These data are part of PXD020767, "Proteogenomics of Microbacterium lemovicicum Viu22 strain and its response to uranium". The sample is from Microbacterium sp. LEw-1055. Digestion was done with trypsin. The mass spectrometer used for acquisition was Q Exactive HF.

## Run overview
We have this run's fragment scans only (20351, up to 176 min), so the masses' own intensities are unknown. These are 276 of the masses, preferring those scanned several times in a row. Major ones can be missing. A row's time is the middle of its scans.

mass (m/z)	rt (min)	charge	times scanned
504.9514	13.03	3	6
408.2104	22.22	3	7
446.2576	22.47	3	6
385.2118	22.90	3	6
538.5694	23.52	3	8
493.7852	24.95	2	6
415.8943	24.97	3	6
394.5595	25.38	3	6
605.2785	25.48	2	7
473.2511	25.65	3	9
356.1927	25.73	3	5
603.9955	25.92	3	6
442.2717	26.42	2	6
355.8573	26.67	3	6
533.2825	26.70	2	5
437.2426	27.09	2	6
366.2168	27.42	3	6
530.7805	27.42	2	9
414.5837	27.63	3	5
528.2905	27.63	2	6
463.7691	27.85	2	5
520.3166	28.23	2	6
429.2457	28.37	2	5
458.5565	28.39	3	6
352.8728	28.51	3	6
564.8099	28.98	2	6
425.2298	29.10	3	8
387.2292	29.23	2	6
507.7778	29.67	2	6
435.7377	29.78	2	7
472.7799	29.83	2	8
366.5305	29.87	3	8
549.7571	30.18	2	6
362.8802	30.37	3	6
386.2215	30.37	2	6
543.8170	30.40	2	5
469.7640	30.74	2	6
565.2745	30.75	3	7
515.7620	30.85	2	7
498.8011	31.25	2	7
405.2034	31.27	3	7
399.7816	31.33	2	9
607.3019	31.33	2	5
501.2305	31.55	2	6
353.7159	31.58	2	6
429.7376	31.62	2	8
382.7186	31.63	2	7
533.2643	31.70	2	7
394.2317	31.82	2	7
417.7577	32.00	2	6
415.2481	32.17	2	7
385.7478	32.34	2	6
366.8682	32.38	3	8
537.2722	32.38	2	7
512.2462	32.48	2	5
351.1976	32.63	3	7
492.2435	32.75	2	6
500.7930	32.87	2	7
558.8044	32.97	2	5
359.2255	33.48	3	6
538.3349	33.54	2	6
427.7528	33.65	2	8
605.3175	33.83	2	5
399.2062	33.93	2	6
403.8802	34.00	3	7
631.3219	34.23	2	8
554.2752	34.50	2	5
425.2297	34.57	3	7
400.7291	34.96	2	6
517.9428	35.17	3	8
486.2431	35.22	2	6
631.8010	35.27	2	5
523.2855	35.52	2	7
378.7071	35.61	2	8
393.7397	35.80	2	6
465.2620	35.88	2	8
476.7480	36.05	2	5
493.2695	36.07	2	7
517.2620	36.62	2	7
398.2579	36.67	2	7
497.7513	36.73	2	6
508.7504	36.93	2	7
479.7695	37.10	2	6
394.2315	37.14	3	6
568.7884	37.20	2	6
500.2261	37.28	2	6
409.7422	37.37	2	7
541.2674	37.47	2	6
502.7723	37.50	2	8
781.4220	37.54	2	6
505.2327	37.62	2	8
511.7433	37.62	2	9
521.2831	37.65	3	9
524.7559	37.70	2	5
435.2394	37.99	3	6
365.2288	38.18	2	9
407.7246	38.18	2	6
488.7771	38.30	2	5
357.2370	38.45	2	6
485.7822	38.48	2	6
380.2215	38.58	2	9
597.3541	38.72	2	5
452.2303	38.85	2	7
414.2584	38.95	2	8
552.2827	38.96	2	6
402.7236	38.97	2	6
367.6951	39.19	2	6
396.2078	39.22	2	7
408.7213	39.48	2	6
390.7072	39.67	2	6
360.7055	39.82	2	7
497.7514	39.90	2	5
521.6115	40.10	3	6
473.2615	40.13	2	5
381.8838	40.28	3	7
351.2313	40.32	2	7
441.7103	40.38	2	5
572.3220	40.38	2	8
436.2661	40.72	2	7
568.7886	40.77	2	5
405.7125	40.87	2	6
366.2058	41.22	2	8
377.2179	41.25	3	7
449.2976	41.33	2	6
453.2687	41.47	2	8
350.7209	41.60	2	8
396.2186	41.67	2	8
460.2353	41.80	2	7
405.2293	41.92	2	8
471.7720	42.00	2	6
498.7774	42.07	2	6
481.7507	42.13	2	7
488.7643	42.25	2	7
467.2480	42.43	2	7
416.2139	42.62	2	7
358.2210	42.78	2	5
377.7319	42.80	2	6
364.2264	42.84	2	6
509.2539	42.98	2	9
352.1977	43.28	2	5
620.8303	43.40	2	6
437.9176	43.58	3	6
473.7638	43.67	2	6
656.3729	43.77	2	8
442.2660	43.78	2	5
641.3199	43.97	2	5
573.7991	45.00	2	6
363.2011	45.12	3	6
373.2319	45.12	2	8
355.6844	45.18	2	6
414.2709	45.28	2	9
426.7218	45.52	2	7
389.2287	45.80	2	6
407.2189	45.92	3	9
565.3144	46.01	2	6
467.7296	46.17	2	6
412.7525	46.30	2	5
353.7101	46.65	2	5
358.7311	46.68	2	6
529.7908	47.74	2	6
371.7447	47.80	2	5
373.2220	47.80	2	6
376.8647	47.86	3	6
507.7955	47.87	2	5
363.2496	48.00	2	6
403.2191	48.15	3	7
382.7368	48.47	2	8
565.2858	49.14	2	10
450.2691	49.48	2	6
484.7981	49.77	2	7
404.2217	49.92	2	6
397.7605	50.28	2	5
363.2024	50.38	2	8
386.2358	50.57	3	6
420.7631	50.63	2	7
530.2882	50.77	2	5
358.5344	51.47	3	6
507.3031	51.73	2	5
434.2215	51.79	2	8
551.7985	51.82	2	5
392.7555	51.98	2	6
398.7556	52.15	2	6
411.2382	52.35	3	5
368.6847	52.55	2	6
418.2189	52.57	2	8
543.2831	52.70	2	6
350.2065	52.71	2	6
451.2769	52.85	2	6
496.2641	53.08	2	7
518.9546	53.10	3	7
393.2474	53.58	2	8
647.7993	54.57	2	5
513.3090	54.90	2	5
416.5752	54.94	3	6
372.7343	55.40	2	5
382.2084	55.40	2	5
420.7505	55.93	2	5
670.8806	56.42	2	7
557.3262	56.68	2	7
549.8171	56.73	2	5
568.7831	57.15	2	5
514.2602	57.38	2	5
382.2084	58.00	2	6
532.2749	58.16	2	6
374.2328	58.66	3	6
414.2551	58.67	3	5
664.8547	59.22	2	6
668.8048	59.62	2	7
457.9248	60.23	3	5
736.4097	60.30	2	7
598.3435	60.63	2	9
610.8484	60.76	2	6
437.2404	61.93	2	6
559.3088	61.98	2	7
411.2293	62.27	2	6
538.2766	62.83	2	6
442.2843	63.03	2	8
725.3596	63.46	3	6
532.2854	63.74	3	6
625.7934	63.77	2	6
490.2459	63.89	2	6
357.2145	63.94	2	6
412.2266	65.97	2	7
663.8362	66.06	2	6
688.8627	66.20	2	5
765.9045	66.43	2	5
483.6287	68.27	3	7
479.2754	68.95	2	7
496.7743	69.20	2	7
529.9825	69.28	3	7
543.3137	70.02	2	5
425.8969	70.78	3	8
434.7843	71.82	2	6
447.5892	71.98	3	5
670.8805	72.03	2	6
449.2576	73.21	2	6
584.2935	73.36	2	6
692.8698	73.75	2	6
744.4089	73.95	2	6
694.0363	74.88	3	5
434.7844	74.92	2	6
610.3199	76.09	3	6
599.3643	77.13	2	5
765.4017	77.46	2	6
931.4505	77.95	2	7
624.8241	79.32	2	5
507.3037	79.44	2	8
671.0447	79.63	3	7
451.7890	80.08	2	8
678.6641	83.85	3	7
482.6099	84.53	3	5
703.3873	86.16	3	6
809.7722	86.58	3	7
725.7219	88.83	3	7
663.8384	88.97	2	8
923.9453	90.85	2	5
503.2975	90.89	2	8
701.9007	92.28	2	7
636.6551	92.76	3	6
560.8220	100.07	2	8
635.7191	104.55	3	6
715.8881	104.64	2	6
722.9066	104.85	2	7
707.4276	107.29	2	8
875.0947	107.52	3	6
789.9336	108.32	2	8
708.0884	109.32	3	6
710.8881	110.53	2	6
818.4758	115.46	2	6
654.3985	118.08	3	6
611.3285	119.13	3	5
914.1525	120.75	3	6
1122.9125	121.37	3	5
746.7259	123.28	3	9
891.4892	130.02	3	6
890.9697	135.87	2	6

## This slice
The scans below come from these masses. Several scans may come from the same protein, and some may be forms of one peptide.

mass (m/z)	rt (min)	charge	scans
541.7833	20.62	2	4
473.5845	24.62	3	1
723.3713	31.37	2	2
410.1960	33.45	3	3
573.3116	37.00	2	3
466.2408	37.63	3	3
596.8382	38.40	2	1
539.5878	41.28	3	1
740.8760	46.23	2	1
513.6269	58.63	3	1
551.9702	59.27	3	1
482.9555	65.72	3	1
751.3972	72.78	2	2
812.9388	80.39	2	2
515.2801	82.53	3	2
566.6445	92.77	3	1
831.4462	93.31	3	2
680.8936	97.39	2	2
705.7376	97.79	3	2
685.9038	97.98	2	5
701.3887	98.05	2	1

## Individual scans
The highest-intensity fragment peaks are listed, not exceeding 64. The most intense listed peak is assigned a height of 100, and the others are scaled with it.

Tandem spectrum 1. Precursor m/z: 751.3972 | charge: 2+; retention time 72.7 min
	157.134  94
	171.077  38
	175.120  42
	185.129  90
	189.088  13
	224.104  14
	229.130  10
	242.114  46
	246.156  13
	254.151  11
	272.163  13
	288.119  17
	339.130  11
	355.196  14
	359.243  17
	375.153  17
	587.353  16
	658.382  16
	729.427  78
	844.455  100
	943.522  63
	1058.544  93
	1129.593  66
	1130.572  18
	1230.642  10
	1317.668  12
Peak identities: 175.12 is y1 +R, 246.16 is y2 +A, 359.24 is y3 +I, 587.35 is y5 +VE, 658.38 is y6 +A, 729.43 is y7 +A, 844.46 is y8 +D, 943.52 is y9 +V, 1058.54 is y10 +D, 1129.59 is y11 +A, 1230.64 is y12 +T, 1317.67 is y13 +S, 185.13 is b2 +LA, 272.16 is b3 +S, 229.13 is y2-NH3, 254.15 is b3-H2O, 355.20 is b4-H2O, 157.13 is a2, 171.08 is int ST-H2O, 189.09 is int ST, 288.12 is int TAD, 375.15 is int STAD
Potential peptides: {"LASTADVDAAVEIAR": "confident"}

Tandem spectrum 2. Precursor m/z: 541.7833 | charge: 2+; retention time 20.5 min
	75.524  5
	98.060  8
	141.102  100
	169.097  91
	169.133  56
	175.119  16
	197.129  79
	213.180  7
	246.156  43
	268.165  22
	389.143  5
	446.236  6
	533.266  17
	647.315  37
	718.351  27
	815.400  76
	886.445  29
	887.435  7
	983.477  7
Peak identities: 175.12 is y1 +R, 246.16 is y2 +A, 446.24 is y4 +AE, 533.27 is y5 +S, 647.32 is y6 +N, 718.35 is y7 +A, 815.40 is y8 +P, 886.45 is y9 +A, 983.48 is y10 +P, 197.13 is b2 +VP, 268.17 is b3 +A, 169.13 is a2, 141.10 is int PA-CO, 169.10 is int PA
Potential peptides: {"VPAPANSAEAR": "confident"}

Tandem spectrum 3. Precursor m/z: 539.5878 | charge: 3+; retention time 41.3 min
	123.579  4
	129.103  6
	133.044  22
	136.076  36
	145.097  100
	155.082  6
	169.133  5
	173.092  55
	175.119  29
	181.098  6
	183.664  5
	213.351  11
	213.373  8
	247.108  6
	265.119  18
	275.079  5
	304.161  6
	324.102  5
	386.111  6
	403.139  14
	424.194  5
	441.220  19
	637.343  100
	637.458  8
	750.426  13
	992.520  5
Peak identities: 175.12 is y1 +R, 304.16 is y2 +E, 441.22 is y3 +H, 637.34 is y5 +PV, 750.43 is y6 +L, 992.52 is y8 +NQ, 173.09 is b2 +TA, 424.19 is y3-NH3, 155.08 is b2-H2O, 145.10 is a2, 275.08 is int C[+57.0215]N, 324.10 is int YC[+57.0215], 403.14 is int C[+57.0215]NQ, 133.04 is imm C(cam), 136.08 is imm Y
Potential peptides: {"TAEYC[+57.0215]NQLPVHER": "confident"}

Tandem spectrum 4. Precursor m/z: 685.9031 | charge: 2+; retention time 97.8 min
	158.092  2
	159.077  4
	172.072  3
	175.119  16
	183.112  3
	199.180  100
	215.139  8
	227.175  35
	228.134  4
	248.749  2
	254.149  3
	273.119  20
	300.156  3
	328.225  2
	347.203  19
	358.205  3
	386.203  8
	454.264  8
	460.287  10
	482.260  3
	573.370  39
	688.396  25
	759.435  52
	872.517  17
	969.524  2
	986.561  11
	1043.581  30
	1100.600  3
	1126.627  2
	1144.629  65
Peak identities: 175.12 is y1 +R, 347.20 is y3 +AT, 460.29 is y4 +I, 573.37 is y5 +L, 688.40 is y6 +D, 759.44 is y7 +A, 872.52 is y8 +L, 986.56 is y9 +N, 1043.58 is y10 +G, 1144.63 is y11 +T, 227.18 is b2 +II, 328.23 is b3 +T, 158.09 is y1-NH3, 1126.63 is y11-H2O, 482.26 is b5-NH3, 199.18 is a2, 159.08 is int TG, 172.07 is int GN, 215.14 is int IT, 228.13 is int NL, 273.12 is int TGN, 300.16 is int LAD, 386.20 is int ITGN
Potential peptides: {"IITGNLADLIATR": "confident"}

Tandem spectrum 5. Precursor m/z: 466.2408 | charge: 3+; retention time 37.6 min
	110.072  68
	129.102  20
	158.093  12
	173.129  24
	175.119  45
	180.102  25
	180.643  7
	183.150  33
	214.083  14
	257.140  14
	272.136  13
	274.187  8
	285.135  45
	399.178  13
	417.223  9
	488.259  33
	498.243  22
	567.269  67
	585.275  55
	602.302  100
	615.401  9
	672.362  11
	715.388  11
Peak identities: 175.12 is y1 +R, 417.22 is y3 +QN, 488.26 is y4 +A, 602.30 is y5 +N, 715.39 is y6 +I, 285.14 is b2 +HF, 399.18 is b4 +GG, 498.24 is b5 +V, 585.28 is b6 +S, 158.09 is y1-NH3, 272.14 is y2-NH3, 567.27 is b6-H2O, 257.14 is a2, 110.07 is imm H
Potential peptides: {"HFGGVSPINAQNR": "confident"}

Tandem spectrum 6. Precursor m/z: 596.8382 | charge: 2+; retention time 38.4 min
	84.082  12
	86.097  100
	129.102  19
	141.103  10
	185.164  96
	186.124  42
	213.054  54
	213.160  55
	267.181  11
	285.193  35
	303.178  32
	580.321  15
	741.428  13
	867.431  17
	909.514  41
Peak identities: 580.32 is y5, 867.43 is y8 +TAD, 213.16 is b2 +LV, 129.10 is y1-H2O, 185.16 is a2, 84.08 is imm K-NH3, 86.10 is imm L/I
Potential peptides: {"LVITADGGYRK": "probable"}

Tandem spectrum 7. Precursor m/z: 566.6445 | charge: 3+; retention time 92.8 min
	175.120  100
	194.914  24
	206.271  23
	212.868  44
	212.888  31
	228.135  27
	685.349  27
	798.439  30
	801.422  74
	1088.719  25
Peak identities: 175.12 is y1 +R, 801.42 is y8, 228.14 is b2 +VQ, 685.35 is b7, 798.44 is b8 +I
Potential peptides: {"VQITDGAIVAAANLADR": "probable"}

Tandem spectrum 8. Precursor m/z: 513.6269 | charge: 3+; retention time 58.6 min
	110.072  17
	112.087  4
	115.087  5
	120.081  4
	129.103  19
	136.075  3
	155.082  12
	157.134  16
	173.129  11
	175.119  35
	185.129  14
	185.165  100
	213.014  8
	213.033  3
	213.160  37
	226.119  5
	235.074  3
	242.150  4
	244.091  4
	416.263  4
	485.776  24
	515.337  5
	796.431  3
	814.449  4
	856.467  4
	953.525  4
Peak identities: 175.12 is y1 +R, 515.34 is y4 +ALR, 485.78 is y9²⁺, 213.16 is b2 +LV, 856.47 is y8-NH3, 953.53 is y9-NH3, 185.17 is a2, 155.08 is int PG, 157.13 is int LA-CO, 185.13 is int LA, 226.12 is int PGA, 242.15 is int LAG, 244.09 is int AGD, 112.09 is imm R-NH3
Potential peptides: {"LVLAGDPGATEALRR": "likely"}

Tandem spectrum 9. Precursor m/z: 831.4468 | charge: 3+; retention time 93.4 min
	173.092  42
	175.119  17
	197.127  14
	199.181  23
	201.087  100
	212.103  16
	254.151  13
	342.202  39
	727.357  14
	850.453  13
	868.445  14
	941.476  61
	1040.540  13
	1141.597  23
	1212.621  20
Peak identities: 175.12 is y1 +R, 727.36 is y5, 941.48 is y7 +TL, 1040.54 is y8 +V, 1141.60 is y9 +T, 1212.62 is y10 +A, 201.09 is b2 +EA, 173.09 is a2, 197.13 is int VP
Potential peptides: {"EAVPVKAENQTLATVTLQNYFR": "probable"}

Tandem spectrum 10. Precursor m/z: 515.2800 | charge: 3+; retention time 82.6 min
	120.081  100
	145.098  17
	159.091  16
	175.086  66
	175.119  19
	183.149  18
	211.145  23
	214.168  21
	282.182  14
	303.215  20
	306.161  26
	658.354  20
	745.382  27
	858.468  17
Peak identities: 175.12 is y1 +R, 303.22 is y2 +K, 658.35 is y5 +PEE, 745.38 is y6 +S, 858.47 is y7 +L, 306.16 is a2, 183.15 is int PL-CO, 211.15 is int PL, 282.18 is int APL, 120.08 is imm F, 159.09 is imm W
Potential peptides: {"FWAPLALSPEEKR": "probable"}

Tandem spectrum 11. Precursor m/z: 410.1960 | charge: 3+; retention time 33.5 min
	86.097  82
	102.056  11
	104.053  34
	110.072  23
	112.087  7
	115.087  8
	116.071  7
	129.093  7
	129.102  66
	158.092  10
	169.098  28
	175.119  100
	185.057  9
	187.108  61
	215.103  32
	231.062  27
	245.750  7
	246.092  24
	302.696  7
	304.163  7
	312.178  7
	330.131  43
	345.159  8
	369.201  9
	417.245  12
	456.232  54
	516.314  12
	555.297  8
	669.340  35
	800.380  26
Peak identities: 175.12 is y1 +R, 312.18 is y2 +H, 369.20 is y3 +G, 456.23 is y4 +S, 555.30 is y5 +V, 669.34 is y6 +N, 800.38 is y7 +M, 215.10 is b2 +VD, 330.13 is b3 +D, 158.09 is y1-NH3, 187.11 is a2, 231.06 is int DD, 246.09 is int MN, 345.16 is int VMN, 104.05 is imm M, 110.07 is imm H, 112.09 is imm R-NH3
Potential peptides: {"VDDVMNVSGHR": "confident"}

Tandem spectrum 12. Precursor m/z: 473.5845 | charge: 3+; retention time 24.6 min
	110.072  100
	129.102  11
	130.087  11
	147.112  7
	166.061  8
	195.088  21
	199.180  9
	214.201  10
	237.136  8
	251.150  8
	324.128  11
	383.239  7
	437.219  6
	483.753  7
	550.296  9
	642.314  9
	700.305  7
Peak identities: 147.11 is y1 +K, 383.24 is y3 +HV, 642.31 is y6 +SGD, 550.30 is b5, 129.10 is y1-H2O, 130.09 is y1-NH3, 199.18 is a2, 195.09 is int HG, 237.14 is int HV, 251.15 is int LH, 324.13 is int HGE, 110.07 is imm H
Potential peptides: {"ILHGELNSGDHVK": "probable"}

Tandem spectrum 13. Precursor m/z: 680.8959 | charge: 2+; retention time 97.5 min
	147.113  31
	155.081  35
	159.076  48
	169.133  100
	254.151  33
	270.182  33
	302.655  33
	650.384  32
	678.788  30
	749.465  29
Peak identities: 147.11 is y1 +K, 650.38 is y6, 749.47 is y7 +V, 159.08 is b2 +TG, 254.15 is int VGP
Potential peptides: {"TGVGPVTVALATFK": "probable"}

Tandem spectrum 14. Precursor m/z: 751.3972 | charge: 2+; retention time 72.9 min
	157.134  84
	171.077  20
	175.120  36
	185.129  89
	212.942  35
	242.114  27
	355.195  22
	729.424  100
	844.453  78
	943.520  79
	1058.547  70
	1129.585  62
The same precursor as scan 1 and at about the same time. Recurring here: that scan's b2, y1, y7, y8, y9, y10 and y11.
Peak identities: 175.12 is y1 +R, 729.42 is y7, 844.45 is y8 +D, 943.52 is y9 +V, 1058.55 is y10 +D, 1129.59 is y11 +A, 185.13 is b2 +LA, 355.20 is b4-H2O, 157.13 is a2
Potential peptides: {"LASTADVDAAVEIAR": "confident"}

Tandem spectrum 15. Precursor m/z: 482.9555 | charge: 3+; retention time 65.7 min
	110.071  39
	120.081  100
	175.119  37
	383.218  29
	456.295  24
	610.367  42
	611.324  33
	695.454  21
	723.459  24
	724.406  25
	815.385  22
Peak identities: 175.12 is y1 +R, 383.22 is y3 +AH, 611.32 is y5 +EV, 724.41 is y6 +L, 456.30 is b4, 610.37 is b6 +PG, 723.46 is b7 +L, 695.45 is a7, 110.07 is imm H
Potential peptides: {"RSLVPGLLEVAHR": "confident"}

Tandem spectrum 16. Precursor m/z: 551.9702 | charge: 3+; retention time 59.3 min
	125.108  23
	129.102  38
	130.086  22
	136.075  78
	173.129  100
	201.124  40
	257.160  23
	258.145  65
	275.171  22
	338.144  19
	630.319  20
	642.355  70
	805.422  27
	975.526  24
Peak identities: 275.17 is y2 +QK, 642.36 is y6, 805.42 is y7 +Y, 975.53 is y9 +AV, 201.12 is b2 +LS, 129.10 is y1-H2O, 130.09 is y1-NH3, 257.16 is y2-H2O, 258.15 is y2-NH3, 173.13 is a2, 338.14 is int EHA, 136.08 is imm Y
Potential peptides: {"LSLVEHAVYPNGVQK": "probable"}

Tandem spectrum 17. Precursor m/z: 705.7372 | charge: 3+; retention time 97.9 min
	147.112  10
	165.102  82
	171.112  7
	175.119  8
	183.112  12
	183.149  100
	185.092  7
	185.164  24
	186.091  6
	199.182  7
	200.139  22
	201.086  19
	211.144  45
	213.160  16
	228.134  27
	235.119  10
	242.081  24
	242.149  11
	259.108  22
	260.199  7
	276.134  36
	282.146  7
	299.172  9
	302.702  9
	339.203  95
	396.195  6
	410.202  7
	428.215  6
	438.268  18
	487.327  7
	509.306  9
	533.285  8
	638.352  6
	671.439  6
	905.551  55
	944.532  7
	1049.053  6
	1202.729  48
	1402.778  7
Peak identities: 147.11 is y1 +K, 260.20 is y2 +L, 487.33 is y4 +NI, 671.44 is y6 +AI, 905.55 is y8 +PH, 1202.73 is y11 +PSL, 1402.78 is y13 +AE, 276.13 is b2 +FQ, 259.11 is b2-NH3, 299.17 is int QVA, 339.20 is int QPI, 428.22 is int QVAE, 438.27 is int PIQV, 509.31 is int PIQVA, 533.29 is int PHAIN, 638.35 is int PIQVAE
Potential peptides: {"FQPIQVAEPSLPHAINILK": "probable"}

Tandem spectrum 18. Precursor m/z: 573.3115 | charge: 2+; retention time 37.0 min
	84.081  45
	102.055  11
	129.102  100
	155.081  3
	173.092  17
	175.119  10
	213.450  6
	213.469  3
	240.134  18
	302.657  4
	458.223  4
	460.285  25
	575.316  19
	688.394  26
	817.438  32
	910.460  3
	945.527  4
Peak identities: 175.12 is y1 +R, 460.29 is y4 +ALT, 575.32 is y5 +D, 688.39 is y6 +L, 817.44 is y7 +E, 945.53 is y8 +K, 458.22 is b4, 173.09 is a2, 84.08 is imm K-NH3, 102.06 is imm E
Potential peptides: {"AEKELDALTR": "confident"}

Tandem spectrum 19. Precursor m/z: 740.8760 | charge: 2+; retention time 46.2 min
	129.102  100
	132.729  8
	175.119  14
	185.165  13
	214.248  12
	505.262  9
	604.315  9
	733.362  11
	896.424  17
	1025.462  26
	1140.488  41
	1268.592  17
Peak identities: 175.12 is y1 +R, 505.26 is y4 +AQM, 604.32 is y5 +V, 733.36 is y6 +E, 896.42 is y7 +Y, 1025.46 is y8 +E, 1140.49 is y9 +D, 1268.59 is y10 +K, 185.17 is a2
Potential peptides: {"LVKDEYEVAQMR": "confident"}

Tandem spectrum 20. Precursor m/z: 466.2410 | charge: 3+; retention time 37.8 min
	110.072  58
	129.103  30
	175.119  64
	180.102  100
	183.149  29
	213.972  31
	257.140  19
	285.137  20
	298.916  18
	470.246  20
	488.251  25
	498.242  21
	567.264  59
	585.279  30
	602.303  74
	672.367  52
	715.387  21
The same precursor as scan 5 and at about the same time. Recurring here: that scan's b2, b5, b6, y1, y5 and y6.
Peak identities: 175.12 is y1 +R, 602.30 is y5, 715.39 is y6 +I, 285.14 is b2 +HF, 498.24 is b5 +GGV, 585.28 is b6 +S, 470.25 is y4-H2O, 567.26 is b6-H2O, 257.14 is a2, 110.07 is imm H
Potential peptides: {"HFGGVSPINAQNR": "confident"}

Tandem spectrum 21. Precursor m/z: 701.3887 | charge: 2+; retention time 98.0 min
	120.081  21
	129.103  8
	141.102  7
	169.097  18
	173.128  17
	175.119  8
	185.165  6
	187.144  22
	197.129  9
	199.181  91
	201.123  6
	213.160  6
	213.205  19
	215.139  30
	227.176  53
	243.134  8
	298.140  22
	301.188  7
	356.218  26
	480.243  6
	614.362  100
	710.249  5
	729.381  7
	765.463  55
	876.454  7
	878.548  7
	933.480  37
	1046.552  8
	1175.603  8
Peak identities: 175.12 is y1 +R, 614.36 is y6, 729.38 is y7 +D, 876.45 is y8 +F, 933.48 is y9 +G, 1046.55 is y10 +I, 1175.60 is y11 +E, 227.18 is b2 +LI, 356.22 is b3 +E, 199.18 is a2, 187.14 is int TL-CO, 197.13 is int TL-H2O, 215.14 is int TL, 243.13 is int IE, 120.08 is imm F
Potential peptides: {"LIEIGFDPTLGAR": "confident"}

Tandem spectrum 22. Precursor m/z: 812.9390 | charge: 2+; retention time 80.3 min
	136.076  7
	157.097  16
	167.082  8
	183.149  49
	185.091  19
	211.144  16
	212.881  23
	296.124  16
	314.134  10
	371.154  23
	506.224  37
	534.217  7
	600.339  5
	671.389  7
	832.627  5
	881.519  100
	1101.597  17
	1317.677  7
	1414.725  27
Peak identities: 600.34 is y6, 671.39 is y7 +A, 881.52 is y9 +PL, 1101.60 is y11 +GY, 1317.68 is y13 +SE, 1414.73 is y14 +P, 211.14 is b2 +PI, 183.15 is a2, 157.10 is int PS-CO, 167.08 is int PS-H2O, 185.09 is int PS, 296.12 is int PSE-H2O, 314.13 is int PSE, 371.15 is int PSEG, 534.22 is int PSEGY, 136.08 is imm Y
Potential peptides: {"PIPSEGYPLAAAVSPR": "probable"}

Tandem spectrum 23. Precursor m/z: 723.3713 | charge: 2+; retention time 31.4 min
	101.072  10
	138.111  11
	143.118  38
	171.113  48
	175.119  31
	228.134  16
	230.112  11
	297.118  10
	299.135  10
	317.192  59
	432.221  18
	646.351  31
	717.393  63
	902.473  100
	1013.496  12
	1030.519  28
Peak identities: 175.12 is y1 +R, 317.19 is y3 +AA, 432.22 is y4 +D, 646.35 is y6 +TI, 717.39 is y7 +A, 902.47 is y9 +GQ, 1030.52 is y10 +Q, 171.11 is b2 +VA, 228.13 is b3 +G, 1013.50 is y10-NH3, 143.12 is a2, 230.11 is int TQ, 101.07 is imm Q
Potential peptides: {"VAGSTQGQATIDAAR": "confident"}

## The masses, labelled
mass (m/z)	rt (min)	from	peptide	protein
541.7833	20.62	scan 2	VPAPANSAEAR	-
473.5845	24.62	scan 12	ILHGELNSGDHVK	a variant or close relative of NDP-hexose 4-ketoreductase (A0A147EZZ6)
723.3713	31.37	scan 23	VAGSTQGQATIDAAR	-
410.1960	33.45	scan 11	VDDVMNVSGHR	acsA
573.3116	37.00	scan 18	AEKELDALTR	-
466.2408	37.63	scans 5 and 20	HFGGVSPINAQNR	-
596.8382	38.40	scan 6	LVITADGGYRK	acsA
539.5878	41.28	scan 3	TAEYC[+57.0215]NQLPVHER	-
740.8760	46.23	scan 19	LVKDEYEVAQMR	-
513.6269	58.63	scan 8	LVLAGDPGATEALRR (uncertain)	-
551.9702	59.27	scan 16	LSLVEHAVYPNGVQK	-
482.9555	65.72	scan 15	RSLVPGLLEVAHR	-
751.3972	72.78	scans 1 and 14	LASTADVDAAVEIAR	-
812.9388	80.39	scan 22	PIPSEGYPLAAAVSPR	-
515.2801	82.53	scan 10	FWAPLALSPEEKR	-
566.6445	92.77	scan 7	VQITDGAIVAAANLADR	NDP-hexose 4-ketoreductase (A0A147EZZ6)
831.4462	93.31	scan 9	EAVPVKAENQTLATVTLQNYFR	-
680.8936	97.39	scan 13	TGVGPVTVALATFK	-
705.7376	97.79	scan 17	FQPIQVAEPSLPHAINILK	NDP-hexose 4-ketoreductase (A0A147EZZ6)
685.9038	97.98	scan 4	IITGNLADLIATR	-
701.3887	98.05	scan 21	LIEIGFDPTLGAR	NDP-hexose 4-ketoreductase (A0A147EZZ6)

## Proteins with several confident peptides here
- Scans 6 and 11: 2 peptides of Acetyl-coenzyme A synthetase (acsA, A0A4Y4B1X9, Microbacterium maritypicum). These scans cover residues 184-194 and 524-534 of its 655 residues.
- Scans 7, 12, 17 and 21: 4 peptides of NDP-hexose 4-ketoreductase (NS220_05390, A0A147EZZ6, Microbacterium testaceum) or of its close relatives.